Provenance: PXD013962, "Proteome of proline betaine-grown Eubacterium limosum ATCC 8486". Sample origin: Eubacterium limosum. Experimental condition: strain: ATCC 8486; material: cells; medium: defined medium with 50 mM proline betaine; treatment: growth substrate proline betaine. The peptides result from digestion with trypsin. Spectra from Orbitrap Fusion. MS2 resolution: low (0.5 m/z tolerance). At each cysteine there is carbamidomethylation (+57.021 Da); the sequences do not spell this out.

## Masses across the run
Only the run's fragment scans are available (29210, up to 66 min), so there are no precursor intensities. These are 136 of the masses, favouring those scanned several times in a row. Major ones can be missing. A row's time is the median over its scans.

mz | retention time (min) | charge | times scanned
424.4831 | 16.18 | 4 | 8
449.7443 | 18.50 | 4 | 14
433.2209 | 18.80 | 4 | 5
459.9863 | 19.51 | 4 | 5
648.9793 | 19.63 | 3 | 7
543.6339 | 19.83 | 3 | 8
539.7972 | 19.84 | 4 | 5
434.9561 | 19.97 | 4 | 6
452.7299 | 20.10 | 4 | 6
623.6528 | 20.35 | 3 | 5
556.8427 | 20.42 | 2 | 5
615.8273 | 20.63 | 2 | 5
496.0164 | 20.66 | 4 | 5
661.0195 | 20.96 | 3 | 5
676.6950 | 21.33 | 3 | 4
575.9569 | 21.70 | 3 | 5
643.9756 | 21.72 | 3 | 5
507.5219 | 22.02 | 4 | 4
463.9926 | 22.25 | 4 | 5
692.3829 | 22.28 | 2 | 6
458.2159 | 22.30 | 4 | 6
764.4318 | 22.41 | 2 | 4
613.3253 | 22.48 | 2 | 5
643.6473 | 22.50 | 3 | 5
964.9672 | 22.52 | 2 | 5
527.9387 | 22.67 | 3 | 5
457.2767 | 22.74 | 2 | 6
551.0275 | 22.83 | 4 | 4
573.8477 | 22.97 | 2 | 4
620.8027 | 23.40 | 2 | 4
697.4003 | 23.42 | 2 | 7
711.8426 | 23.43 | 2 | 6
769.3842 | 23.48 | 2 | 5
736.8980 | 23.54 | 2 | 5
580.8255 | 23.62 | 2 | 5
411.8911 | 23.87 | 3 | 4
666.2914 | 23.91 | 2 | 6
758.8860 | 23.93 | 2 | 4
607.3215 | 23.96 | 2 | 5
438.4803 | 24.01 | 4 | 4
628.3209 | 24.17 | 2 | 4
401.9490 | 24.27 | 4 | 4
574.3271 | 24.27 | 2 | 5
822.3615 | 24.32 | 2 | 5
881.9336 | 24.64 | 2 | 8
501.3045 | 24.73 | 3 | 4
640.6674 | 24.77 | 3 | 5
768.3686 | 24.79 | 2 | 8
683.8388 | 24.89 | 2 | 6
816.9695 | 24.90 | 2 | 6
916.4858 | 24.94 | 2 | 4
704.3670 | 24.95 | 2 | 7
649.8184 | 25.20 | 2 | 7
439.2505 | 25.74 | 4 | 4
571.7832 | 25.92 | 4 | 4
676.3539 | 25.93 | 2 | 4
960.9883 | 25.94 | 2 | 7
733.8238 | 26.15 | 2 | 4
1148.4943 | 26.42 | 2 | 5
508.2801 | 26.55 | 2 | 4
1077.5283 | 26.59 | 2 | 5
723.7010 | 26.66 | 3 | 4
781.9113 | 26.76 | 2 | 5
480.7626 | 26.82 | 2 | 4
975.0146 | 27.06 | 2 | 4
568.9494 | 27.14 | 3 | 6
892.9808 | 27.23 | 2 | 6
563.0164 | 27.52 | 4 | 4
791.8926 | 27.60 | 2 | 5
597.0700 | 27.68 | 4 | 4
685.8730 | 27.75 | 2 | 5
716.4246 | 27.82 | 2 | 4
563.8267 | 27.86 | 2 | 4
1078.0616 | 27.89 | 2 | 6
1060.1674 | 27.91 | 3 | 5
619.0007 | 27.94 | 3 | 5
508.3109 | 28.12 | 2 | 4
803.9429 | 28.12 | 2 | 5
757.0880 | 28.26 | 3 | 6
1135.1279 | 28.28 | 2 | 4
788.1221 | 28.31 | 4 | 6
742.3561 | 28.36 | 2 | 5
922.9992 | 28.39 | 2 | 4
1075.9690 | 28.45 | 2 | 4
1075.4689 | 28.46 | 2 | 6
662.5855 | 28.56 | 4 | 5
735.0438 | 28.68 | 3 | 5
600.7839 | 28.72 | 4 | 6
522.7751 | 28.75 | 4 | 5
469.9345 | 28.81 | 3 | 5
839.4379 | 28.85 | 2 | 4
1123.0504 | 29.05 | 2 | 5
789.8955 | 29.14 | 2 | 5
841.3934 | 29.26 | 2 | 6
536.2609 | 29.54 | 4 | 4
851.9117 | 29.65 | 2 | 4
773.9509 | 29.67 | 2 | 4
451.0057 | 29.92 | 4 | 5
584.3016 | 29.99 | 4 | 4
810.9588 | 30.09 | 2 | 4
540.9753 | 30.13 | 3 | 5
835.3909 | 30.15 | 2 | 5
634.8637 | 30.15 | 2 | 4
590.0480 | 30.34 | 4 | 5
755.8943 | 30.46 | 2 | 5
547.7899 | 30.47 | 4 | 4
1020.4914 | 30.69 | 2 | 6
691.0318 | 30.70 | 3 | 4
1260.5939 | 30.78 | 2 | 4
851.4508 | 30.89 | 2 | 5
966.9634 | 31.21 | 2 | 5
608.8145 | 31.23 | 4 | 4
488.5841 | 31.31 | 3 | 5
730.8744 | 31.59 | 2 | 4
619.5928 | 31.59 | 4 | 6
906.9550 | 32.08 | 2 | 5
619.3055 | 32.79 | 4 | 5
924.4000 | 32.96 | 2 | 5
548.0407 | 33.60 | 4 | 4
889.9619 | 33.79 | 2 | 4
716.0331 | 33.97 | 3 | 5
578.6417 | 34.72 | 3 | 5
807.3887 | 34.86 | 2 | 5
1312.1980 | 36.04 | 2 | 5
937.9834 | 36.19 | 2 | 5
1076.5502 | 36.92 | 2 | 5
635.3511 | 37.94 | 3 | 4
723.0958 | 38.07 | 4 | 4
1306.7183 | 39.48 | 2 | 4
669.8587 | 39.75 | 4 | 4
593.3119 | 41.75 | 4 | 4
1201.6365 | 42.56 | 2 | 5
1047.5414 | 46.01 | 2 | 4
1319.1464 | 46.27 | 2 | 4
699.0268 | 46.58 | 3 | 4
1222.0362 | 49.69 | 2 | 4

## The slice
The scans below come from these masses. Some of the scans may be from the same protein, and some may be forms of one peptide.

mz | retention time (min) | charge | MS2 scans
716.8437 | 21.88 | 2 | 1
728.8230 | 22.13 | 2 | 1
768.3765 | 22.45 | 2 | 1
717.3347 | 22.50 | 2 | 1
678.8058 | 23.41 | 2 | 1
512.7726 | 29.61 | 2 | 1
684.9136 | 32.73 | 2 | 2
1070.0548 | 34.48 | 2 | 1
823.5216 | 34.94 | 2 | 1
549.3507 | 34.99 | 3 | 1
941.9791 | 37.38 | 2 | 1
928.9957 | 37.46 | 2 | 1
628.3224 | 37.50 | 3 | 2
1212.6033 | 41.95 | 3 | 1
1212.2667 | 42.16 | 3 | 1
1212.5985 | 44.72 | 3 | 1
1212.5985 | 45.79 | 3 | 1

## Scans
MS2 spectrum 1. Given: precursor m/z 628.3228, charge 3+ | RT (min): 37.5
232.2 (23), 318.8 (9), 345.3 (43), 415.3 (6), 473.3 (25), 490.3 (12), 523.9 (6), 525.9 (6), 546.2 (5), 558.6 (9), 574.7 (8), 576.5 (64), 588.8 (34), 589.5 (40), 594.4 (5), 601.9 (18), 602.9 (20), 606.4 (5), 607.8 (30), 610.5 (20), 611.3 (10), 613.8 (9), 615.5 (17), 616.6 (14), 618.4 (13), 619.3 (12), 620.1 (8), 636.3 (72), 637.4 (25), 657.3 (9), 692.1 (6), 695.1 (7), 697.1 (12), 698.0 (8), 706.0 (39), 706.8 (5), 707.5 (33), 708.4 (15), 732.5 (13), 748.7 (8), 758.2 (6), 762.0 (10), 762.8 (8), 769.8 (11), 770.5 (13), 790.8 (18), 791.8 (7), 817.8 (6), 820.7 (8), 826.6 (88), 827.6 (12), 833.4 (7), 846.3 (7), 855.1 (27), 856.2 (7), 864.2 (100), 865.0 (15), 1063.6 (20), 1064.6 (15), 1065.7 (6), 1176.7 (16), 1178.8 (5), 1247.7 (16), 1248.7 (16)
Rank 1: GVFGEELTTELAYQLGR
How sure: high
Other contenders: none
Fragment assignments:
232.2 23 y2
318.8 9 y5(2+)
345.3 43 y3
415.3 6 unassigned
473.3 25 y4
490.3 12 b5
523.9 6 unassigned
525.9 6 y9(2+)
546.2 5 unassigned
558.6 9 unassigned
574.7 8 unassigned
576.5 64 y10(2+)
588.8 34 b11(2+)
589.5 40 unassigned
594.4 5 unassigned
601.9 18 unassigned
602.9 20 unassigned
606.4 5 unassigned
607.8 30 unassigned
610.5 20 unassigned
611.3 10 unassigned
613.8 9 unassigned
615.5 17 b12-H2O(2+)
616.6 14 unassigned
618.4 13 y5-H2O
619.3 12 unassigned
620.1 8 unassigned
636.3 72 y5
637.4 25 y5 iso1
657.3 9 unassigned
692.1 6 unassigned
695.1 7 unassigned
697.1 12 unassigned
698.0 8 unassigned
706.0 39 b13(2+)
706.8 5 unassigned
707.5 33 y6
708.4 15 y6 iso1
732.5 13 b7
748.7 8 unassigned
758.2 6 unassigned
762.0 10 y13(2+)
762.8 8 unassigned
769.8 11 b14(2+)
770.5 13 unassigned
790.8 18 y14(2+)
791.8 7 unassigned
817.8 6 unassigned
820.7 8 unassigned
826.6 88 b15(2+)
827.6 12 unassigned
833.4 7 b8
846.3 7 unassigned
855.1 27 b16(2+) or y15-H2O(2+)
856.2 7 unassigned
864.2 100 y15(2+)
865.0 15 unassigned
1063.6 20 b10
1064.6 15 b10 iso1
1065.7 6 unassigned
1176.7 16 b11
1178.8 5 unassigned
1247.7 16 b12
1248.7 16 b12 iso1

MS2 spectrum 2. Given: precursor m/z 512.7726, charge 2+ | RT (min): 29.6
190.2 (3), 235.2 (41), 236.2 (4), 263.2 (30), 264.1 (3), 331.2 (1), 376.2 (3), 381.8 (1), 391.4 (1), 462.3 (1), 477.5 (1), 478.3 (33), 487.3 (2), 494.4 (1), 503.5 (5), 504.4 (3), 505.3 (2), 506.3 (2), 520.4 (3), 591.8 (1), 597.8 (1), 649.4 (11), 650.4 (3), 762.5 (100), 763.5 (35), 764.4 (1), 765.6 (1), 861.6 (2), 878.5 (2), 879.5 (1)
Rank 1: YVLEEMLK
How sure: high
Other contenders: none
Fragment assignments:
190.2 3 unassigned
235.2 41 a2
236.2 4 unassigned
263.2 30 b2
264.1 3 unassigned
331.2 1 unassigned
376.2 3 b3
381.8 1 unassigned
391.4 1 unassigned
462.3 1 unassigned
477.5 1 unassigned
478.3 33 unassigned
487.3 2 b4-H2O
494.4 1 unassigned
503.5 5 unassigned
504.4 3 unassigned
505.3 2 b4
506.3 2 unassigned
520.4 3 y4
591.8 1 unassigned
597.8 1 unassigned
649.4 11 y5
650.4 3 y5 iso1
762.5 100 y6
763.5 35 y6 iso1
764.4 1 unassigned
765.6 1 unassigned
861.6 2 unassigned
878.5 2 b7
879.5 1 b7 iso1

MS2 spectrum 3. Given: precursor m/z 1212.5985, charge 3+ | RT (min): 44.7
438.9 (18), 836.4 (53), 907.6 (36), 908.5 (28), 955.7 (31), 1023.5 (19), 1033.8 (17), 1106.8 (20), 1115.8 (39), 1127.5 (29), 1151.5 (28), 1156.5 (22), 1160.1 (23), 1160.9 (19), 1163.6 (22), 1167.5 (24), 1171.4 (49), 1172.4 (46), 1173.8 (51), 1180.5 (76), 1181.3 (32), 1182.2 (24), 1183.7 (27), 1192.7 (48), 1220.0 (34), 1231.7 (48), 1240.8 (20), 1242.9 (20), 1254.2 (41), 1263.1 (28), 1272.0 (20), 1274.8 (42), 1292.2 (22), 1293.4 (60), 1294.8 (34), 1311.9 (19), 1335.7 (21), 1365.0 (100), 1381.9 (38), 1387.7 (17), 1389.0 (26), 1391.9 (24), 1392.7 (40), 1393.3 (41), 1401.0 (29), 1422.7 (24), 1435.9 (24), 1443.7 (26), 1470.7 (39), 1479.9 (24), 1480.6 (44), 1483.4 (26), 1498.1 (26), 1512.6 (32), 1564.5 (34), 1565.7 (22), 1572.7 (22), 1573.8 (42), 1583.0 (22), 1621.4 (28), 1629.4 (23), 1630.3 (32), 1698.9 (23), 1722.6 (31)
Rank 1: GQAHIQSSFNN[Deamidated]TIVTITDTAGNALSWASAGELGFR
How sure: very low
Other contenders: GQAHIQSSFN[Deamidated]NTIVTITDTAGNALSWASAGELGFR [very low]; GQAHIQSSFNNTIVTITDTAGN[Deamidated]ALSWASAGELGFR [very low]; GQAHIQSSFNNTIVTITDTAGNALSWASAGELGFR as its M+1 isotope [very low]
Fragment assignments (best match):
438.9 18 unassigned
836.4 53 y8
907.6 36 b17(2+) or y9
908.5 28 unassigned
955.7 31 unassigned
1023.5 19 unassigned
1033.8 17 unassigned
1106.8 20 unassigned
1115.8 39 unassigned
1127.5 29 b22-H2O(2+) or y32(3+)
1151.5 28 unassigned
1156.5 22 unassigned
1160.1 23 unassigned
1160.9 19 unassigned
1163.6 22 unassigned
1167.5 24 b11-H2O
1171.4 49 unassigned
1172.4 46 unassigned
1173.8 51 unassigned
1180.5 76 y11
1181.3 32 y11 iso1
1182.2 24 unassigned
1183.7 27 unassigned
1192.7 48 unassigned
1220.0 34 unassigned
1231.7 48 unassigned
1240.8 20 unassigned
1242.9 20 unassigned
1254.2 41 unassigned
1263.1 28 b25-H2O(2+)
1272.0 20 b25(2+)
1274.8 42 unassigned
1292.2 22 unassigned
1293.4 60 y12
1294.8 34 unassigned
1311.9 19 unassigned
1335.7 21 unassigned
1365.0 100 b26(2+) or y13
1381.9 38 unassigned
1387.7 17 unassigned
1389.0 26 unassigned
1391.9 24 b27-H2O(2+)
1392.7 40 unassigned
1393.3 41 unassigned
1401.0 29 b27(2+)
1422.7 24 unassigned
1435.9 24 unassigned
1443.7 26 unassigned
1470.7 39 b29-H2O(2+) or a14
1479.9 24 b29(2+)
1480.6 44 unassigned
1483.4 26 unassigned
1498.1 26 unassigned
1512.6 32 unassigned
1564.5 34 unassigned
1565.7 22 unassigned
1572.7 22 b31(2+)
1573.8 42 unassigned
1583.0 22 unassigned
1621.4 28 unassigned
1629.4 23 b32(2+)
1630.3 32 unassigned
1698.9 23 unassigned
1722.6 31 unassigned

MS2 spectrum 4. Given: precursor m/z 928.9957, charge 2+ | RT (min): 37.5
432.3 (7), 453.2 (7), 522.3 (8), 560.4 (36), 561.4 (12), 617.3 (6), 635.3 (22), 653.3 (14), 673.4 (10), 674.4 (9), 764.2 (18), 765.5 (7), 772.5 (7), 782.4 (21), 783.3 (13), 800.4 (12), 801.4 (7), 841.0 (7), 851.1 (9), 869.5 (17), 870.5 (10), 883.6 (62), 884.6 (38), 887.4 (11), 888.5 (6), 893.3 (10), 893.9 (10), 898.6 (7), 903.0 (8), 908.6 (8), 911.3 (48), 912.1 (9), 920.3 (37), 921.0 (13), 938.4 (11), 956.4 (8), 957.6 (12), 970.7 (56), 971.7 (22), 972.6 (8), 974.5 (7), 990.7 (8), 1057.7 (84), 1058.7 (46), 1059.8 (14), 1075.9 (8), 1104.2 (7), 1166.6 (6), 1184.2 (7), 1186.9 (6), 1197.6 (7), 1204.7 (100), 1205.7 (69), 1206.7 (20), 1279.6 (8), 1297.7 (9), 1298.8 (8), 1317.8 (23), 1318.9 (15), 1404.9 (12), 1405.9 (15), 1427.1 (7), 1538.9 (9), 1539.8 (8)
Rank 1: MYGTSLFSSPIIGALATK
How sure: high
Other contenders: none
Fragment assignments:
432.3 7 y4
453.2 7 b4
522.3 8 b5-H2O
560.4 36 y6
561.4 12 y6 iso1
617.3 6 unassigned
635.3 22 b6-H2O
653.3 14 b6
673.4 10 y7
674.4 9 unassigned
764.2 18 unassigned
765.5 7 unassigned
772.5 7 a7
782.4 21 unassigned
783.3 13 unassigned
800.4 12 b7
801.4 7 b7 iso1
841.0 7 unassigned
851.1 9 unassigned
869.5 17 b8-H2O
870.5 10 b8-H2O iso1
883.6 62 y9
884.6 38 y9 iso1
887.4 11 b8
888.5 6 b8 iso1
893.3 10 unassigned
893.9 10 unassigned
898.6 7 unassigned
903.0 8 unassigned
908.6 8 unassigned
911.3 48 unassigned
912.1 9 unassigned
920.3 37 prec-H2O(2+)
921.0 13 unassigned
938.4 11 unassigned
956.4 8 b9-H2O
957.6 12 unassigned
970.7 56 y10
971.7 22 y10 iso1
972.6 8 unassigned
974.5 7 b9
990.7 8 unassigned
1057.7 84 y11
1058.7 46 y11 iso1
1059.8 14 unassigned
1075.9 8 unassigned
1104.2 7 unassigned
1166.6 6 b11-H2O
1184.2 7 unassigned
1186.9 6 unassigned
1197.6 7 unassigned
1204.7 100 y12
1205.7 69 y12 iso1
1206.7 20 unassigned
1279.6 8 b12-H2O
1297.7 9 b12
1298.8 8 b12 iso1
1317.8 23 y13
1318.9 15 y13 iso1
1404.9 12 y14
1405.9 15 unassigned
1427.1 7 unassigned
1538.9 9 b15
1539.8 8 b15 iso1

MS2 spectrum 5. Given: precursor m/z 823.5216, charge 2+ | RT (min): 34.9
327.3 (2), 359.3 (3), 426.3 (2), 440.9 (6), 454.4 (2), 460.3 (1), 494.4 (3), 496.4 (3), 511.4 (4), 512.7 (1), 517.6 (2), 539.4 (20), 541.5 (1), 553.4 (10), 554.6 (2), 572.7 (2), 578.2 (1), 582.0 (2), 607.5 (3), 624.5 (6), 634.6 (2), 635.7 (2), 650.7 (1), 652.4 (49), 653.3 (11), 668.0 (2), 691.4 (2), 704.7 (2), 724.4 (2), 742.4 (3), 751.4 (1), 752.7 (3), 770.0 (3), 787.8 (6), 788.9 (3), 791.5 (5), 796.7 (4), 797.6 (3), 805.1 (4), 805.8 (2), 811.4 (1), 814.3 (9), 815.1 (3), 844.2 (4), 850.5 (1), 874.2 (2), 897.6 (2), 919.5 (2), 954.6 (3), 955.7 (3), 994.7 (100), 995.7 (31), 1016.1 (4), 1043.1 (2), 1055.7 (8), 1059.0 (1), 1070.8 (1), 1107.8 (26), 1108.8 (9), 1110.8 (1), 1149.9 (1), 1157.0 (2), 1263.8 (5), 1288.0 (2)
Rank 1: VVLAGVIPTPAVAVIAR
How sure: high
Other contenders: none
Fragment assignments:
327.3 2 unassigned
359.3 3 y3
426.3 2 unassigned
440.9 6 unassigned
454.4 2 unassigned
460.3 1 unassigned
494.4 3 unassigned
496.4 3 unassigned
511.4 4 unassigned
512.7 1 unassigned
517.6 2 unassigned
539.4 20 b6
541.5 1 unassigned
553.4 10 unassigned
554.6 2 unassigned
572.7 2 unassigned
578.2 1 unassigned
582.0 2 unassigned
607.5 3 unassigned
624.5 6 a7
634.6 2 b7-H2O
635.7 2 unassigned
650.7 1 unassigned
652.4 49 b7
653.3 11 b7 iso1
668.0 2 unassigned
691.4 2 unassigned
704.7 2 unassigned
724.4 2 y15(2+)
742.4 3 unassigned
751.4 1 unassigned
752.7 3 unassigned
770.0 3 unassigned
787.8 6 unassigned
788.9 3 unassigned
791.5 5 unassigned
796.7 4 unassigned
797.6 3 unassigned
805.1 4 unassigned
805.8 2 unassigned
811.4 1 unassigned
814.3 9 prec-H2O(2+)
815.1 3 unassigned
844.2 4 unassigned
850.5 1 unassigned
874.2 2 unassigned
897.6 2 unassigned
919.5 2 unassigned
954.6 3 unassigned
955.7 3 unassigned
994.7 100 y10
995.7 31 y10 iso1
1016.1 4 unassigned
1043.1 2 unassigned
1055.7 8 unassigned
1059.0 1 unassigned
1070.8 1 unassigned
1107.8 26 y11
1108.8 9 y11 iso1
1110.8 1 unassigned
1149.9 1 unassigned
1157.0 2 unassigned
1263.8 5 y13
1288.0 2 b14

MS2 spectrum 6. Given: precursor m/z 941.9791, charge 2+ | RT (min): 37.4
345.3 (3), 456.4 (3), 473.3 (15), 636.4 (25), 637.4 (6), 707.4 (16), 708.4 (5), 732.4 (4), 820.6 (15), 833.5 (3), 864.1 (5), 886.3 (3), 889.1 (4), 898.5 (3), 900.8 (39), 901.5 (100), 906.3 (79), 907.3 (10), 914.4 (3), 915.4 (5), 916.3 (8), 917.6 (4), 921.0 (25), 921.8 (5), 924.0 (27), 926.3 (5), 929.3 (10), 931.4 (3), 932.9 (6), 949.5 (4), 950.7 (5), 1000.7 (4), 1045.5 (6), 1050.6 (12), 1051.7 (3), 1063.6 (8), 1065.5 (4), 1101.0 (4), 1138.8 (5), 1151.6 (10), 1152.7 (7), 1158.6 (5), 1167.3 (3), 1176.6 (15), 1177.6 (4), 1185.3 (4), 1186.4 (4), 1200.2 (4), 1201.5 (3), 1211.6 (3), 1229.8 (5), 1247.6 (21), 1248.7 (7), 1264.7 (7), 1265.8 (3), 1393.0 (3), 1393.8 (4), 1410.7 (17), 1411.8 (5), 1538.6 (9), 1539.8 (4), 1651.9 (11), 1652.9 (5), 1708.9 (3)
Same neutral mass as scan 1, in a different charge state and at about the same time. Shared peaks include that scan's b10, b11, b12, y3, y4, y5, y6 and y15(2+).
Rank 1: GVFGEELTTELAYQLGR
How sure: high
Other contenders: none
Fragment assignments:
345.3 3 y3
456.4 3 unassigned
473.3 15 y4
636.4 25 y5
637.4 6 y5 iso1
707.4 16 y6
708.4 5 y6 iso1
732.4 4 b7
820.6 15 y7
833.5 3 b8
864.1 5 y15(2+)
886.3 3 unassigned
889.1 4 unassigned
898.5 3 unassigned
900.8 39 unassigned
901.5 100 unassigned
906.3 79 unassigned
907.3 10 unassigned
914.4 3 unassigned
915.4 5 unassigned
916.3 8 unassigned
917.6 4 unassigned
921.0 25 unassigned
921.8 5 unassigned
924.0 27 unassigned
926.3 5 unassigned
929.3 10 unassigned
931.4 3 unassigned
932.9 6 unassigned
949.5 4 y8
950.7 5 unassigned
1000.7 4 unassigned
1045.5 6 b10-H2O
1050.6 12 y9
1051.7 3 y9 iso1
1063.6 8 b10
1065.5 4 unassigned
1101.0 4 unassigned
1138.8 5 unassigned
1151.6 10 y10
1152.7 7 y10 iso1
1158.6 5 b11-H2O
1167.3 3 unassigned
1176.6 15 b11
1177.6 4 b11 iso1
1185.3 4 unassigned
1186.4 4 unassigned
1200.2 4 unassigned
1201.5 3 unassigned
1211.6 3 unassigned
1229.8 5 b12-H2O
1247.6 21 b12
1248.7 7 b12 iso1
1264.7 7 y11
1265.8 3 y11 iso1
1393.0 3 unassigned
1393.8 4 y12
1410.7 17 b13
1411.8 5 b13 iso1
1538.6 9 b14
1539.8 4 b14 iso1
1651.9 11 b15
1652.9 5 b15 iso1
1708.9 3 unassigned

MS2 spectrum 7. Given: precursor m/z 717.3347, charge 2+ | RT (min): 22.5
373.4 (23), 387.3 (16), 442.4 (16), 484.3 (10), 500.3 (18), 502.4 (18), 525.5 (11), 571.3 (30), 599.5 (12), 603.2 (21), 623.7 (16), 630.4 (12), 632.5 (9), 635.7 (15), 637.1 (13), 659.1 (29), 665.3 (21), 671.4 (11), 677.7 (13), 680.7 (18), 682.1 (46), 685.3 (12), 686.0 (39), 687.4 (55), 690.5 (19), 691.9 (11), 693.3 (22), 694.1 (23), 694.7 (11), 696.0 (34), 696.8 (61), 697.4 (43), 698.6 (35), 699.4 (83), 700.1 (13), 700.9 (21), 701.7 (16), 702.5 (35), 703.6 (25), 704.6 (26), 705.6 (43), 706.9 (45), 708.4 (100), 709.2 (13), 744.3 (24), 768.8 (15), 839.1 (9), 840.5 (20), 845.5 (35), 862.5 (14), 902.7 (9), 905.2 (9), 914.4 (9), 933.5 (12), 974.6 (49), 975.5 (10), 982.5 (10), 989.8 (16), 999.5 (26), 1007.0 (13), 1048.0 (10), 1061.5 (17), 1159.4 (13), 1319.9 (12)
Rank 1: TDGSVETLEQ[Deamidated]PEK
How sure: medium
Other contenders: none
Fragment assignments:
373.4 23 y3
387.3 16 unassigned
442.4 16 b5-H2O
484.3 10 y4-H2O
500.3 18 unassigned
502.4 18 y4
525.5 11 unassigned
571.3 30 b6-H2O
599.5 12 unassigned
603.2 21 unassigned
623.7 16 unassigned
630.4 12 unassigned
632.5 9 unassigned
635.7 15 unassigned
637.1 13 unassigned
659.1 29 unassigned
665.3 21 unassigned
671.4 11 unassigned
677.7 13 unassigned
680.7 18 unassigned
682.1 46 unassigned
685.3 12 unassigned
686.0 39 unassigned
687.4 55 unassigned
690.5 19 b7
691.9 11 unassigned
693.3 22 unassigned
694.1 23 unassigned
694.7 11 unassigned
696.0 34 unassigned
696.8 61 unassigned
697.4 43 unassigned
698.6 35 unassigned
699.4 83 unassigned
700.1 13 unassigned
700.9 21 unassigned
701.7 16 unassigned
702.5 35 unassigned
703.6 25 unassigned
704.6 26 unassigned
705.6 43 unassigned
706.9 45 unassigned
708.4 100 prec-H2O(2+)
709.2 13 unassigned
744.3 24 y6
768.8 15 unassigned
839.1 9 unassigned
840.5 20 unassigned
845.5 35 y7
862.5 14 unassigned
902.7 9 unassigned
905.2 9 unassigned
914.4 9 b9-H2O
933.5 12 unassigned
974.6 49 y8
975.5 10 y8 iso1
982.5 10 unassigned
989.8 16 unassigned
999.5 26 unassigned
1007.0 13 unassigned
1048.0 10 unassigned
1061.5 17 b10
1159.4 13 unassigned
1319.9 12 unassigned

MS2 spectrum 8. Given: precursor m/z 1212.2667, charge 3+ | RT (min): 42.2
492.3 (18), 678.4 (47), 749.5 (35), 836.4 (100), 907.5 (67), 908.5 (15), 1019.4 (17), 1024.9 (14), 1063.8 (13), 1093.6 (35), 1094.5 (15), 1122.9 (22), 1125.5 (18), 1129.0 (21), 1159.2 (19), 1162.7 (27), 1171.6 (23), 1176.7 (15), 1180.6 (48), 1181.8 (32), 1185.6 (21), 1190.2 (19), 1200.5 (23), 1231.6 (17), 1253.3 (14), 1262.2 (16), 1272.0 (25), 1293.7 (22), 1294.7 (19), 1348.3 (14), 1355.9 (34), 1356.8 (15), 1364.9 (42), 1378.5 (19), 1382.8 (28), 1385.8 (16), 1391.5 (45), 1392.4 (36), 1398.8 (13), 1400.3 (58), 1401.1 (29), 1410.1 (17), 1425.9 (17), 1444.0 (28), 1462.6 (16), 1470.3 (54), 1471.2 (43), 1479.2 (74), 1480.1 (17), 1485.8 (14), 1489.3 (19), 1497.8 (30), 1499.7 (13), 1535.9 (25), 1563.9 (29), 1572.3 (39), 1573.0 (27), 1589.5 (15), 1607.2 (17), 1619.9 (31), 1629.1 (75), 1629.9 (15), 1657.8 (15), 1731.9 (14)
Rank 1: GQAHIQSSFNNTIVTITDTAGNALSWASAGELGFR
How sure: high
Other contenders: none
Fragment assignments:
492.3 18 y4
678.4 47 y6
749.5 35 y7 or b14(2+)
836.4 100 y8
907.5 67 y9
908.5 15 y9 iso1
1019.4 17 y20(2+)
1024.9 14 unassigned
1063.8 13 unassigned
1093.6 35 y10
1094.5 15 y10 iso1
1122.9 22 unassigned
1125.5 18 unassigned
1129.0 21 unassigned
1159.2 19 unassigned
1162.7 27 b23-H2O(2+)
1171.6 23 b23(2+)
1176.7 15 unassigned
1180.6 48 y11
1181.8 32 y11 iso1
1185.6 21 unassigned
1190.2 19 unassigned
1200.5 23 unassigned
1231.6 17 unassigned
1253.3 14 unassigned
1262.2 16 unassigned
1272.0 25 b25(2+)
1293.7 22 y12
1294.7 19 y12 iso1
1348.3 14 unassigned
1355.9 34 b26-H2O(2+)
1356.8 15 unassigned
1364.9 42 b26(2+)
1378.5 19 unassigned
1382.8 28 unassigned
1385.8 16 unassigned
1391.5 45 unassigned
1392.4 36 unassigned
1398.8 13 b13
1400.3 58 b27(2+)
1401.1 29 unassigned
1410.1 17 unassigned
1425.9 17 unassigned
1444.0 28 b28(2+)
1462.6 16 unassigned
1470.3 54 b29-H2O(2+)
1471.2 43 unassigned
1479.2 74 b29(2+)
1480.1 17 unassigned
1485.8 14 unassigned
1489.3 19 unassigned
1497.8 30 b14
1499.7 13 unassigned
1535.9 25 y15
1563.9 29 unassigned
1572.3 39 b31(2+)
1573.0 27 unassigned
1589.5 15 unassigned
1607.2 17 unassigned
1619.9 31 b32-H2O(2+)
1629.1 75 b32(2+)
1629.9 15 unassigned
1657.8 15 b33(2+)
1731.9 14 unassigned

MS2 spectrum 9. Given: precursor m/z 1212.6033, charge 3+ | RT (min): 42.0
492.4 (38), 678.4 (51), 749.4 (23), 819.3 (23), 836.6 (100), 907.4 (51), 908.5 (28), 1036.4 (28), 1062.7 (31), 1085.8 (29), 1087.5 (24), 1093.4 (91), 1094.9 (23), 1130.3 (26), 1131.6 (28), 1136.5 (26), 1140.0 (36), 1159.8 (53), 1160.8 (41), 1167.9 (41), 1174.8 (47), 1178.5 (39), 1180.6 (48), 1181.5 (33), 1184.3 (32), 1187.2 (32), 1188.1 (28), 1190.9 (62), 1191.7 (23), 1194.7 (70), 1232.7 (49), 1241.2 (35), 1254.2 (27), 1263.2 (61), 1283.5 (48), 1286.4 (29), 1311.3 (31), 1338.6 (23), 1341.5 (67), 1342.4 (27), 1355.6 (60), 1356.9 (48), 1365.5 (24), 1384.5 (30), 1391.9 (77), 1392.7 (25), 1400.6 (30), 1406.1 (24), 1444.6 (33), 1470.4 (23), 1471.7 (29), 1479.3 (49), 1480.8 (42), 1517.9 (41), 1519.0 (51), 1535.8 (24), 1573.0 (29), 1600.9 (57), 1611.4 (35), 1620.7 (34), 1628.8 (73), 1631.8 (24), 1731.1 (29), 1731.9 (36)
Rank 1: GQAHIQSSFNNTIVTITDTAGNALSWASAGELGFR as its M+1 isotope
How sure: fairly high
Other contenders: none
Fragment assignments:
492.4 38 y4
678.4 51 y6
749.4 23 y7
819.3 23 unassigned
836.6 100 y8
907.4 51 y9
908.5 28 y9 iso1
1036.4 28 unassigned
1062.7 31 unassigned
1085.8 29 unassigned
1087.5 24 unassigned
1093.4 91 y10
1094.9 23 unassigned
1130.3 26 unassigned
1131.6 28 unassigned
1136.5 26 b22(2+)
1140.0 36 unassigned
1159.8 53 unassigned
1160.8 41 unassigned
1167.9 41 unassigned
1174.8 47 unassigned
1178.5 39 unassigned
1180.6 48 y11
1181.5 33 y11 iso1
1184.3 32 unassigned
1187.2 32 unassigned
1188.1 28 unassigned
1190.9 62 unassigned
1191.7 23 unassigned
1194.7 70 unassigned
1232.7 49 unassigned
1241.2 35 unassigned
1254.2 27 unassigned
1263.2 61 unassigned
1283.5 48 y25(2+)
1286.4 29 unassigned
1311.3 31 unassigned
1338.6 23 unassigned
1341.5 67 unassigned
1342.4 27 unassigned
1355.6 60 unassigned
1356.9 48 unassigned
1365.5 24 unassigned
1384.5 30 unassigned
1391.9 77 unassigned
1392.7 25 unassigned
1400.6 30 b27(2+)
1406.1 24 unassigned
1444.6 33 unassigned
1470.4 23 b29-H2O(2+)
1471.7 29 unassigned
1479.3 49 b29(2+)
1480.8 42 unassigned
1517.9 41 unassigned
1519.0 51 unassigned
1535.8 24 y15
1573.0 29 unassigned
1600.9 57 unassigned
1611.4 35 unassigned
1620.7 34 unassigned
1628.8 73 b32(2+)
1631.8 24 unassigned
1731.1 29 b34(2+)
1731.9 36 unassigned

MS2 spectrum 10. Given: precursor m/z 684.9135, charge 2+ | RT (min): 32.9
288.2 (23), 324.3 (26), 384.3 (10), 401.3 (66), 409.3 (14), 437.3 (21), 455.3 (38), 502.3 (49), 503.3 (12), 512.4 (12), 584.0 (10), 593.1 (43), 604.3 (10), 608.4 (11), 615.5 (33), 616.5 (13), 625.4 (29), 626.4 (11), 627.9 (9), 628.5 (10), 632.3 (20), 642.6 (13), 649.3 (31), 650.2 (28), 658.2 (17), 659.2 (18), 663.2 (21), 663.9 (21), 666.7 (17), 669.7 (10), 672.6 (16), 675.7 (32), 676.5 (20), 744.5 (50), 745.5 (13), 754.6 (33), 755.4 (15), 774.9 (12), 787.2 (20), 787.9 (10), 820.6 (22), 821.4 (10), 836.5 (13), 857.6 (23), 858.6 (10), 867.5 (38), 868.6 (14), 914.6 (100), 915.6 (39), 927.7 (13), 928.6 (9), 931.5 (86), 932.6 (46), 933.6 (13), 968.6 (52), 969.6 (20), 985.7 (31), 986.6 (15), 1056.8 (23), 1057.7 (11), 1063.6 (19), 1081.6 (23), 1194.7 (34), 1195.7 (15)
Rank 1: ALQAAGLEITLIR
How sure: high
Other contenders: none
Fragment assignments:
288.2 23 y2
324.3 26 unassigned
384.3 10 b4
401.3 66 y3
409.3 14 unassigned
437.3 21 b5-H2O
455.3 38 b5
502.3 49 y4
503.3 12 y4 iso1
512.4 12 b6
584.0 10 unassigned
593.1 43 y11(2+)
604.3 10 unassigned
608.4 11 b7-NH3
615.5 33 y5
616.5 13 y5 iso1
625.4 29 b7
626.4 11 b7 iso1
627.9 9 unassigned
628.5 10 unassigned
632.3 20 unassigned
642.6 13 unassigned
649.3 31 y12(2+)
650.2 28 unassigned
658.2 17 unassigned
659.2 18 unassigned
663.2 21 unassigned
663.9 21 unassigned
666.7 17 unassigned
669.7 10 unassigned
672.6 16 unassigned
675.7 32 prec-H2O(2+)
676.5 20 unassigned
744.5 50 y6
745.5 13 y6 iso1
754.6 33 b8
755.4 15 b8 iso1
774.9 12 unassigned
787.2 20 unassigned
787.9 10 unassigned
820.6 22 unassigned
821.4 10 unassigned
836.5 13 unassigned
857.6 23 y7
858.6 10 y7 iso1
867.5 38 b9
868.6 14 b9 iso1
914.6 100 y8
915.6 39 y8 iso1
927.7 13 unassigned
928.6 9 unassigned
931.5 86 unassigned
932.6 46 unassigned
933.6 13 unassigned
968.6 52 b10
969.6 20 b10 iso1
985.7 31 y9
986.6 15 y9 iso1
1056.8 23 y10
1057.7 11 y10 iso1
1063.6 19 b11-H2O
1081.6 23 b11
1194.7 34 b12
1195.7 15 b12 iso1

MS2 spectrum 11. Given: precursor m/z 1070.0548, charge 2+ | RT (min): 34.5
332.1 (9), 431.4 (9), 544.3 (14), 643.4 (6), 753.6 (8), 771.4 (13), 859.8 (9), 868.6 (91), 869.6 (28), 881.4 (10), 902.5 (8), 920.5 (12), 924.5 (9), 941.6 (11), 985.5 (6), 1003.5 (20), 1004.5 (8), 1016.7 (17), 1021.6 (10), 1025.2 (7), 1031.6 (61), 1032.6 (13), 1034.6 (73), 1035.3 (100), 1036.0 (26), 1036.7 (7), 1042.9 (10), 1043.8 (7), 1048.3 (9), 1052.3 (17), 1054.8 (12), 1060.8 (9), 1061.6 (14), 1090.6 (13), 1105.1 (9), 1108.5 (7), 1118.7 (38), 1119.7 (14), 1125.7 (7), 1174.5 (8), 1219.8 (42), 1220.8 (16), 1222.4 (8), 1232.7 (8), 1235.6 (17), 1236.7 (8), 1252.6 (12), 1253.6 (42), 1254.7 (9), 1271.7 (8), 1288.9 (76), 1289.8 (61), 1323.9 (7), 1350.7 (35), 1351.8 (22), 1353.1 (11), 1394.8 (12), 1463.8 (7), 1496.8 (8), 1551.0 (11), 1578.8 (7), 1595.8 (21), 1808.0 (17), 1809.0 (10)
Rank 1: TSAELSSLMTSYPQVLVNAK
How sure: high
Other contenders: none
Fragment assignments:
332.1 9 y3
431.4 9 y4
544.3 14 y5
643.4 6 y6
753.6 8 y7-H2O
771.4 13 b8-H2O or y7
859.8 9 unassigned
868.6 91 y8
869.6 28 y8 iso1
881.4 10 unassigned
902.5 8 b9-H2O
920.5 12 b9
924.5 9 unassigned
941.6 11 unassigned
985.5 6 unassigned
1003.5 20 b10-H2O
1004.5 8 b10-H2O iso1
1016.7 17 unassigned
1021.6 10 b10
1025.2 7 unassigned
1031.6 61 y9
1032.6 13 y9 iso1
1034.6 73 unassigned
1035.3 100 unassigned
1036.0 26 unassigned
1036.7 7 unassigned
1042.9 10 unassigned
1043.8 7 unassigned
1048.3 9 unassigned
1052.3 17 unassigned
1054.8 12 unassigned
1060.8 9 unassigned
1061.6 14 unassigned
1090.6 13 b11-H2O
1105.1 9 unassigned
1108.5 7 b11
1118.7 38 y10
1119.7 14 y10 iso1
1125.7 7 unassigned
1174.5 8 unassigned
1219.8 42 y11
1220.8 16 y11 iso1
1222.4 8 unassigned
1232.7 8 unassigned
1235.6 17 unassigned
1236.7 8 unassigned
1252.6 12 unassigned
1253.6 42 b12-H2O
1254.7 9 b12-H2O iso1
1271.7 8 b12
1288.9 76 unassigned
1289.8 61 unassigned
1323.9 7 unassigned
1350.7 35 y12
1351.8 22 y12 iso1
1353.1 11 unassigned
1394.8 12 unassigned
1463.8 7 y13
1496.8 8 b14
1551.0 11 y14
1578.8 7 b15-NH3
1595.8 21 b15
1808.0 17 b17
1809.0 10 b17 iso1

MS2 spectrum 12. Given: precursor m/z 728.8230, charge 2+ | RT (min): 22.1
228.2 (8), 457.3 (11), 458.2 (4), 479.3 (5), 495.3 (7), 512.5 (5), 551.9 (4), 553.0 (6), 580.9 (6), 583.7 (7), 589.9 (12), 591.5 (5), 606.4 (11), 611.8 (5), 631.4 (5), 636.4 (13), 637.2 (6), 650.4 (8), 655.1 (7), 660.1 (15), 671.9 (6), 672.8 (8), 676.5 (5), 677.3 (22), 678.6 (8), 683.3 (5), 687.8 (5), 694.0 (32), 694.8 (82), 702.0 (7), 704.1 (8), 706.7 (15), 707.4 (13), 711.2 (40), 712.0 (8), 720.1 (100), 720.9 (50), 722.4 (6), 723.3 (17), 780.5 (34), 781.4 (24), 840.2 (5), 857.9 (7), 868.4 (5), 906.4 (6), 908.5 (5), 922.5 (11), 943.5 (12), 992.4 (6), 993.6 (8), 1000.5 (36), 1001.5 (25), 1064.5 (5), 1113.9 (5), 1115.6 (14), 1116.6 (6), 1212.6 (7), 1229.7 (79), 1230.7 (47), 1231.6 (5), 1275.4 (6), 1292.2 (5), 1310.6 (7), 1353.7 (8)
Rank 1: NINDGYGSTCLDK
How sure: high
Other contenders: none
Fragment assignments:
228.2 8 b2
457.3 11 b4
458.2 4 b4 iso1
479.3 5 unassigned
495.3 7 unassigned
512.5 5 unassigned
551.9 4 unassigned
553.0 6 unassigned
580.9 6 unassigned
583.7 7 unassigned
589.9 12 unassigned
591.5 5 unassigned
606.4 11 y11-H2O(2+)
611.8 5 unassigned
631.4 5 unassigned
636.4 13 y5
637.2 6 unassigned
650.4 8 unassigned
655.1 7 unassigned
660.1 15 unassigned
671.9 6 y12(2+)
672.8 8 unassigned
676.5 5 unassigned
677.3 22 b6
678.6 8 unassigned
683.3 5 unassigned
687.8 5 unassigned
694.0 32 unassigned
694.8 82 unassigned
702.0 7 unassigned
704.1 8 unassigned
706.7 15 unassigned
707.4 13 unassigned
711.2 40 unassigned
712.0 8 unassigned
720.1 100 prec-H2O(2+)
720.9 50 unassigned
722.4 6 unassigned
723.3 17 y6
780.5 34 y7
781.4 24 unassigned
840.2 5 unassigned
857.9 7 unassigned
868.4 5 unassigned
906.4 6 unassigned
908.5 5 unassigned
922.5 11 b9
943.5 12 y8
992.4 6 unassigned
993.6 8 unassigned
1000.5 36 y9
1001.5 25 y9 iso1
1064.5 5 b10-H2O
1113.9 5 unassigned
1115.6 14 y10
1116.6 6 y10 iso1
1212.6 7 y11-NH3
1229.7 79 y11
1230.7 47 y11 iso1
1231.6 5 unassigned
1275.4 6 unassigned
1292.2 5 unassigned
1310.6 7 b12
1353.7 8 unassigned

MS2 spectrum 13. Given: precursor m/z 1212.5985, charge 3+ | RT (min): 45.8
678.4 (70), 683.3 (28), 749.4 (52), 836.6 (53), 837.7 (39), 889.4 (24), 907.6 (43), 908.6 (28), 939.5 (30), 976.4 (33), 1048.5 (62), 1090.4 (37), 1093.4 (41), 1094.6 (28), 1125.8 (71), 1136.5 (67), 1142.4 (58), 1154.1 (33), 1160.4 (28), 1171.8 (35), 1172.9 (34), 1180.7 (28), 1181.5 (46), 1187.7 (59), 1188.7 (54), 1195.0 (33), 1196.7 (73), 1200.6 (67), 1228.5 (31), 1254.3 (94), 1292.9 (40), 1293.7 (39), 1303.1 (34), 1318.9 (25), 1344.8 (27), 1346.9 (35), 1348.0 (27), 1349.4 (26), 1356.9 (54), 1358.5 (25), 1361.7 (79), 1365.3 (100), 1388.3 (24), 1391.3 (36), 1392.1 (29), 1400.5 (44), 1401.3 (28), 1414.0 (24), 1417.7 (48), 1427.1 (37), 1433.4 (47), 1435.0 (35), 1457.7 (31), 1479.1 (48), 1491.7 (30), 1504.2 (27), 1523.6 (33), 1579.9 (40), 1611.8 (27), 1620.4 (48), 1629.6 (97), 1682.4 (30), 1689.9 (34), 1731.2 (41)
Rank 1: GQAHIQSSFNN[Deamidated]TIVTITDTAGNALSWASAGELGFR
How sure: very low
Other contenders: GQAHIQSSFN[Deamidated]NTIVTITDTAGNALSWASAGELGFR [very low]; GQAHIQSSFNNTIVTITDTAGN[Deamidated]ALSWASAGELGFR [very low]; GQ[Deamidated]AHIQSSFNNTIVTITDTAGNALSWASAGELGFR [very low]
The site of the modification is ambiguous.
Fragment assignments (best match):
678.4 70 y6
683.3 28 y13(2+)
749.4 52 y7
836.6 53 y8
837.7 39 unassigned
889.4 24 y9-H2O
907.6 43 y9 or b17(2+)
908.6 28 unassigned
939.5 30 b9-NH3
976.4 33 unassigned
1048.5 62 unassigned
1090.4 37 unassigned
1093.4 41 y10
1094.6 28 unassigned
1125.8 71 unassigned
1136.5 67 b22(2+)
1142.4 58 unassigned
1154.1 33 unassigned
1160.4 28 unassigned
1171.8 35 unassigned
1172.9 34 unassigned
1180.7 28 y11
1181.5 46 unassigned
1187.7 59 unassigned
1188.7 54 unassigned
1195.0 33 unassigned
1196.7 73 unassigned
1200.6 67 unassigned
1228.5 31 unassigned
1254.3 94 unassigned
1292.9 40 unassigned
1293.7 39 y12
1303.1 34 unassigned
1318.9 25 unassigned
1344.8 27 unassigned
1346.9 35 unassigned
1348.0 27 unassigned
1349.4 26 unassigned
1356.9 54 unassigned
1358.5 25 unassigned
1361.7 79 unassigned
1365.3 100 b26(2+)
1388.3 24 unassigned
1391.3 36 unassigned
1392.1 29 unassigned
1400.5 44 unassigned
1401.3 28 unassigned
1414.0 24 y27(2+)
1417.7 48 unassigned
1427.1 37 unassigned
1433.4 47 unassigned
1435.0 35 unassigned
1457.7 31 y28(2+)
1479.1 48 unassigned
1491.7 30 unassigned
1504.2 27 unassigned
1523.6 33 unassigned
1579.9 40 unassigned
1611.8 27 unassigned
1620.4 48 unassigned
1629.6 97 b32(2+)
1682.4 30 unassigned
1689.9 34 unassigned
1731.2 41 unassigned

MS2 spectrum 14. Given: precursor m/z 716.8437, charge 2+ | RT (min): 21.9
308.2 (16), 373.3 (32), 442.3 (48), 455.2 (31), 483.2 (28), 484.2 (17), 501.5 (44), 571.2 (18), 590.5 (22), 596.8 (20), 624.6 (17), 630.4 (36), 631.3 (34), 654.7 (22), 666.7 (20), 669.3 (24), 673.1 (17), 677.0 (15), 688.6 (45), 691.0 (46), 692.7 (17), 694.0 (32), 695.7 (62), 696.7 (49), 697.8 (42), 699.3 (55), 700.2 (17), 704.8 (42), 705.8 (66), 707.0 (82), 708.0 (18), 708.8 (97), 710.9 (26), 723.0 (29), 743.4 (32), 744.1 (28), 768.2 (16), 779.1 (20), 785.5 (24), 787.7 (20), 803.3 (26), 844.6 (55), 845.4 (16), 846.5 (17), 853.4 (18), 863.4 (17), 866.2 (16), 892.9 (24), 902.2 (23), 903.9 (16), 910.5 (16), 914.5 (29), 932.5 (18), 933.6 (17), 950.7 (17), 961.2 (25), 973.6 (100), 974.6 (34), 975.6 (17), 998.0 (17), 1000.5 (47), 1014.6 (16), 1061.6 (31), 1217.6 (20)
Rank 1: TDGSVETLEQPEK
How sure: high
Other contenders: none
Fragment assignments:
308.2 16 unassigned
373.3 32 y3
442.3 48 b5-H2O
455.2 31 unassigned
483.2 28 unassigned
484.2 17 unassigned
501.5 44 y4
571.2 18 b6-H2O
590.5 22 unassigned
596.8 20 unassigned
624.6 17 unassigned
630.4 36 y5
631.3 34 unassigned
654.7 22 unassigned
666.7 20 unassigned
669.3 24 unassigned
673.1 17 unassigned
677.0 15 unassigned
688.6 45 unassigned
691.0 46 unassigned
692.7 17 unassigned
694.0 32 unassigned
695.7 62 unassigned
696.7 49 unassigned
697.8 42 unassigned
699.3 55 unassigned
700.2 17 unassigned
704.8 42 unassigned
705.8 66 unassigned
707.0 82 unassigned
708.0 18 unassigned
708.8 97 unassigned
710.9 26 unassigned
723.0 29 unassigned
743.4 32 y6
744.1 28 unassigned
768.2 16 unassigned
779.1 20 unassigned
785.5 24 b8-H2O
787.7 20 unassigned
803.3 26 b8
844.6 55 y7
845.4 16 y7 iso1
846.5 17 unassigned
853.4 18 unassigned
863.4 17 unassigned
866.2 16 unassigned
892.9 24 unassigned
902.2 23 unassigned
903.9 16 unassigned
910.5 16 unassigned
914.5 29 b9-H2O
932.5 18 b9
933.6 17 unassigned
950.7 17 unassigned
961.2 25 unassigned
973.6 100 y8
974.6 34 y8 iso1
975.6 17 unassigned
998.0 17 unassigned
1000.5 47 unassigned
1014.6 16 unassigned
1061.6 31 unassigned
1217.6 20 unassigned

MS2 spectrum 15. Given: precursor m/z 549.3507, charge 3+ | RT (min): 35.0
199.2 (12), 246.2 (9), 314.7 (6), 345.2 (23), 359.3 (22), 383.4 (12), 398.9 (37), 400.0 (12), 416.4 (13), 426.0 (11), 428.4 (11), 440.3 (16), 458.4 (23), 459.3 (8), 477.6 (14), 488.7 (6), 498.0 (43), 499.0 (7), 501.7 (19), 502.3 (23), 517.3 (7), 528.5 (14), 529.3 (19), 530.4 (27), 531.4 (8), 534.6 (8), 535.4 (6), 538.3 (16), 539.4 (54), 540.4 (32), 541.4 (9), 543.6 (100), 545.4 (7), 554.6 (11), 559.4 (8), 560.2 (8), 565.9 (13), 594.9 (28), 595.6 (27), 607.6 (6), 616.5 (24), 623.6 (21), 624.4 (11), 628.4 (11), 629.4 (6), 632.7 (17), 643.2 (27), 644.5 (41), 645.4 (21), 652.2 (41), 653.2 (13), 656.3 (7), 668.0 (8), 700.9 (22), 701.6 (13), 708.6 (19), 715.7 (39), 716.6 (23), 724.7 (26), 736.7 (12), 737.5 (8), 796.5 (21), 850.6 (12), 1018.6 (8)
The same neutral mass as scan 5, at another charge and at about the same time. The peaks in common include that scan's b6, y3 and y15(2+).
Rank 1: VVLAGVIPTPAVAVIAR
How sure: high
Other contenders: none
Fragment assignments:
199.2 12 b2
246.2 9 y2
314.7 6 y6(2+)
345.2 23 unassigned
359.3 22 y3
383.4 12 b4
398.9 37 y8(2+)
400.0 12 unassigned
416.4 13 unassigned
426.0 11 b9(2+)
428.4 11 unassigned
440.3 16 b5 or y4-H2O
458.4 23 y4
459.3 8 y4 iso1
477.6 14 unassigned
488.7 6 unassigned
498.0 43 y10(2+)
499.0 7 unassigned
501.7 19 unassigned
502.3 23 unassigned
517.3 7 unassigned
528.5 14 unassigned
529.3 19 y5
530.4 27 unassigned
531.4 8 unassigned
534.6 8 unassigned
535.4 6 unassigned
538.3 16 unassigned
539.4 54 b6
540.4 32 unassigned
541.4 9 unassigned
543.6 100 prec-H2O(3+)
545.4 7 y11-H2O(2+)
554.6 11 y11(2+)
559.4 8 b12(2+)
560.2 8 unassigned
565.9 13 unassigned
594.9 28 b13(2+) or y12-H2O(2+)
595.6 27 unassigned
607.6 6 unassigned
616.5 24 unassigned
623.6 21 unassigned
624.4 11 unassigned
628.4 11 y6
629.4 6 unassigned
632.7 17 y13(2+)
643.2 27 unassigned
644.5 41 b14(2+)
645.4 21 unassigned
652.2 41 unassigned
653.2 13 unassigned
656.3 7 unassigned
668.0 8 y14(2+)
700.9 22 b15(2+)
701.6 13 unassigned
708.6 19 unassigned
715.7 39 y15-H2O(2+)
716.6 23 unassigned
724.7 26 y15(2+)
736.7 12 b16(2+)
737.5 8 unassigned
796.5 21 y8
850.6 12 b9
1018.6 8 b11

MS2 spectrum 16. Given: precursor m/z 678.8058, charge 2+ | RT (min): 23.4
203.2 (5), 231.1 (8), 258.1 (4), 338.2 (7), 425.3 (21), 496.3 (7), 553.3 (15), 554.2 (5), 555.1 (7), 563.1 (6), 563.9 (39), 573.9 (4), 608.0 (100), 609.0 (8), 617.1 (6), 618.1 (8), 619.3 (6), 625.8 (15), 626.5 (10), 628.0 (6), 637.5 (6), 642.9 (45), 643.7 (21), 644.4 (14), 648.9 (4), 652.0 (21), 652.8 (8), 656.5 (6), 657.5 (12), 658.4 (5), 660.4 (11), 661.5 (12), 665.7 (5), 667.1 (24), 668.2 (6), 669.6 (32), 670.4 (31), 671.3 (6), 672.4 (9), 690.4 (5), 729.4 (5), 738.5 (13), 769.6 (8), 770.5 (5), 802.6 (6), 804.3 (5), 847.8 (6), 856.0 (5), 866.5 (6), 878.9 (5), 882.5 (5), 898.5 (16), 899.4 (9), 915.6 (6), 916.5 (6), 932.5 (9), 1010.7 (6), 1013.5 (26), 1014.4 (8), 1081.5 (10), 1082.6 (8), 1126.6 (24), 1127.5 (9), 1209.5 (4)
Rank 1: MVLDCANGASYR
How sure: high
Other contenders: none
Fragment assignments:
203.2 5 a2
231.1 8 b2
258.1 4 unassigned
338.2 7 y2
425.3 21 y3
496.3 7 y4
553.3 15 y5
554.2 5 y5 iso1
555.1 7 unassigned
563.1 6 unassigned
563.9 39 y10(2+)
573.9 4 unassigned
608.0 100 unassigned
609.0 8 unassigned
617.1 6 unassigned
618.1 8 unassigned
619.3 6 b5
625.8 15 unassigned
626.5 10 unassigned
628.0 6 unassigned
637.5 6 unassigned
642.9 45 unassigned
643.7 21 unassigned
644.4 14 unassigned
648.9 4 unassigned
652.0 21 unassigned
652.8 8 unassigned
656.5 6 unassigned
657.5 12 unassigned
658.4 5 unassigned
660.4 11 unassigned
661.5 12 unassigned
665.7 5 unassigned
667.1 24 unassigned
668.2 6 unassigned
669.6 32 prec-H2O(2+)
670.4 31 unassigned
671.3 6 unassigned
672.4 9 b6-H2O
690.4 5 b6
729.4 5 unassigned
738.5 13 y7
769.6 8 unassigned
770.5 5 unassigned
802.6 6 unassigned
804.3 5 b7
847.8 6 unassigned
856.0 5 unassigned
866.5 6 unassigned
878.9 5 unassigned
882.5 5 unassigned
898.5 16 y8
899.4 9 y8 iso1
915.6 6 unassigned
916.5 6 unassigned
932.5 9 b9
1010.7 6 unassigned
1013.5 26 y9
1014.4 8 y9 iso1
1081.5 10 unassigned
1082.6 8 unassigned
1126.6 24 y10
1127.5 9 y10 iso1
1209.5 4 unassigned

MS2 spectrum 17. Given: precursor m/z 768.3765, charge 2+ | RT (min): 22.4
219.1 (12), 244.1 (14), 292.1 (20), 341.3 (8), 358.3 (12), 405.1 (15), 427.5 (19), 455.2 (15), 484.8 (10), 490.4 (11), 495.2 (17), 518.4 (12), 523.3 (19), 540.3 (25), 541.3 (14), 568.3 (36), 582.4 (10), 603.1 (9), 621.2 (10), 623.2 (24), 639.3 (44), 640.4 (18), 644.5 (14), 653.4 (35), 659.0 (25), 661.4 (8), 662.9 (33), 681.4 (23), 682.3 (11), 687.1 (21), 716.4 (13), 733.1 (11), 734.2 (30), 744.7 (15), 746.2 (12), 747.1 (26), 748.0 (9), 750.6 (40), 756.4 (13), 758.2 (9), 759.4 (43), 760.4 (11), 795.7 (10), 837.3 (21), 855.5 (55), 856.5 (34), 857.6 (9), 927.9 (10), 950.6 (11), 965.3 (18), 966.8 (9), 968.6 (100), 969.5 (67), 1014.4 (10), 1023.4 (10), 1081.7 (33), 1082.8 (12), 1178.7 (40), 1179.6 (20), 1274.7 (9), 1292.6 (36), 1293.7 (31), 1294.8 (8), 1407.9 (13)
Rank 1: YGAYILSEGSHNPK
How sure: high
Other contenders: none
Fragment assignments:
219.1 12 unassigned
244.1 14 y2
292.1 20 b3
341.3 8 y3-NH3
358.3 12 y3
405.1 15 unassigned
427.5 19 unassigned
455.2 15 b4
484.8 10 y9(2+)
490.4 11 unassigned
495.2 17 y4
518.4 12 unassigned
523.3 19 unassigned
540.3 25 a5
541.3 14 unassigned
568.3 36 b5
582.4 10 y5
603.1 9 unassigned
621.2 10 y6-H2O
623.2 24 y11(2+)
639.3 44 y6
640.4 18 y6 iso1
644.5 14 unassigned
653.4 35 a6
659.0 25 unassigned
661.4 8 unassigned
662.9 33 unassigned
681.4 23 b6
682.3 11 b6 iso1
687.1 21 y13(2+)
716.4 13 unassigned
733.1 11 unassigned
734.2 30 unassigned
744.7 15 unassigned
746.2 12 unassigned
747.1 26 unassigned
748.0 9 unassigned
750.6 40 unassigned
756.4 13 unassigned
758.2 9 unassigned
759.4 43 prec-H2O(2+)
760.4 11 unassigned
795.7 10 unassigned
837.3 21 y8-H2O
855.5 55 y8
856.5 34 y8 iso1
857.6 9 unassigned
927.9 10 unassigned
950.6 11 unassigned
965.3 18 unassigned
966.8 9 unassigned
968.6 100 y9
969.5 67 y9 iso1
1014.4 10 unassigned
1023.4 10 b10-H2O
1081.7 33 y10
1082.8 12 y10 iso1
1178.7 40 b11
1179.6 20 b11 iso1
1274.7 9 b12-H2O
1292.6 36 b12
1293.7 31 b12 iso1
1294.8 8 unassigned
1407.9 13 unassigned

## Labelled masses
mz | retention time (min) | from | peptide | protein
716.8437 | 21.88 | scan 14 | TDGSVETLEQPEK | glmM
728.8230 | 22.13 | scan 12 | NINDGYGSTCLDK | glmM
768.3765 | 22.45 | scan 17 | YGAYILSEGSHNPK | glmM
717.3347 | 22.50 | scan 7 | TDGSVETLEQ[Deamidated]PEK (uncertain) | glmM, if the peptide is right
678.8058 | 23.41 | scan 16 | MVLDCANGASYR | glmM
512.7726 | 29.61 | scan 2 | YVLEEMLK | glmM
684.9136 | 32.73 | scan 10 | ALQAAGLEITLIR | rpsK
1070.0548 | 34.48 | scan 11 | TSAELSSLMTSYPQVLVNAK | glmM
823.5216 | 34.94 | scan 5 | VVLAGVIPTPAVAVIAR | glmM
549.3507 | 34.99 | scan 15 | VVLAGVIPTPAVAVIAR | glmM
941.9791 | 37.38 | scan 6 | GVFGEELTTELAYQLGR | glmM
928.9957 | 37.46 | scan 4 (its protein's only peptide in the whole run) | MYGTSLFSSPIIGALATK | MFS transporter (A0AAC9QT89) (rests on one peptide)
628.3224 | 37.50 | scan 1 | GVFGEELTTELAYQLGR | glmM
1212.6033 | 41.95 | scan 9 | GQAHIQSSFNNTIVTITDTAGNALSWASAGELGFR as its M+1 isotope | rpsK
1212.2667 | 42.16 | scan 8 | GQAHIQSSFNNTIVTITDTAGNALSWASAGELGFR | rpsK
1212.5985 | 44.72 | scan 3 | GQAHIQSSFNN[Deamidated]TIVTITDTAGNALSWASAGELGFR (only a guess) | rpsK, if the peptide is right
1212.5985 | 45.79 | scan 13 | GQAHIQSSFNN[Deamidated]TIVTITDTAGNALSWASAGELGFR (only a guess) | rpsK, if the peptide is right

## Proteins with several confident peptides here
- Scans 1, 2, 5, 6, 11, 12, 14, 15, 16 and 17: 8 peptides of Phosphoglucosamine mutase (glmM, A0AAC9QWW3). These scans cover residues 12-42, 71-87, 141-153, 172-183, 207-219, 306-313 and 354-373 of its 444 residues. Scan 7 may belong here too.
- Scans 8, 9 and 10: 2 peptides of Small ribosomal subunit protein uS11 (rpsK, A0A0U3FSK0). These scans cover residues 20-54 and 100-112 of its 130 residues. Scans 3 and 13 may belong here too.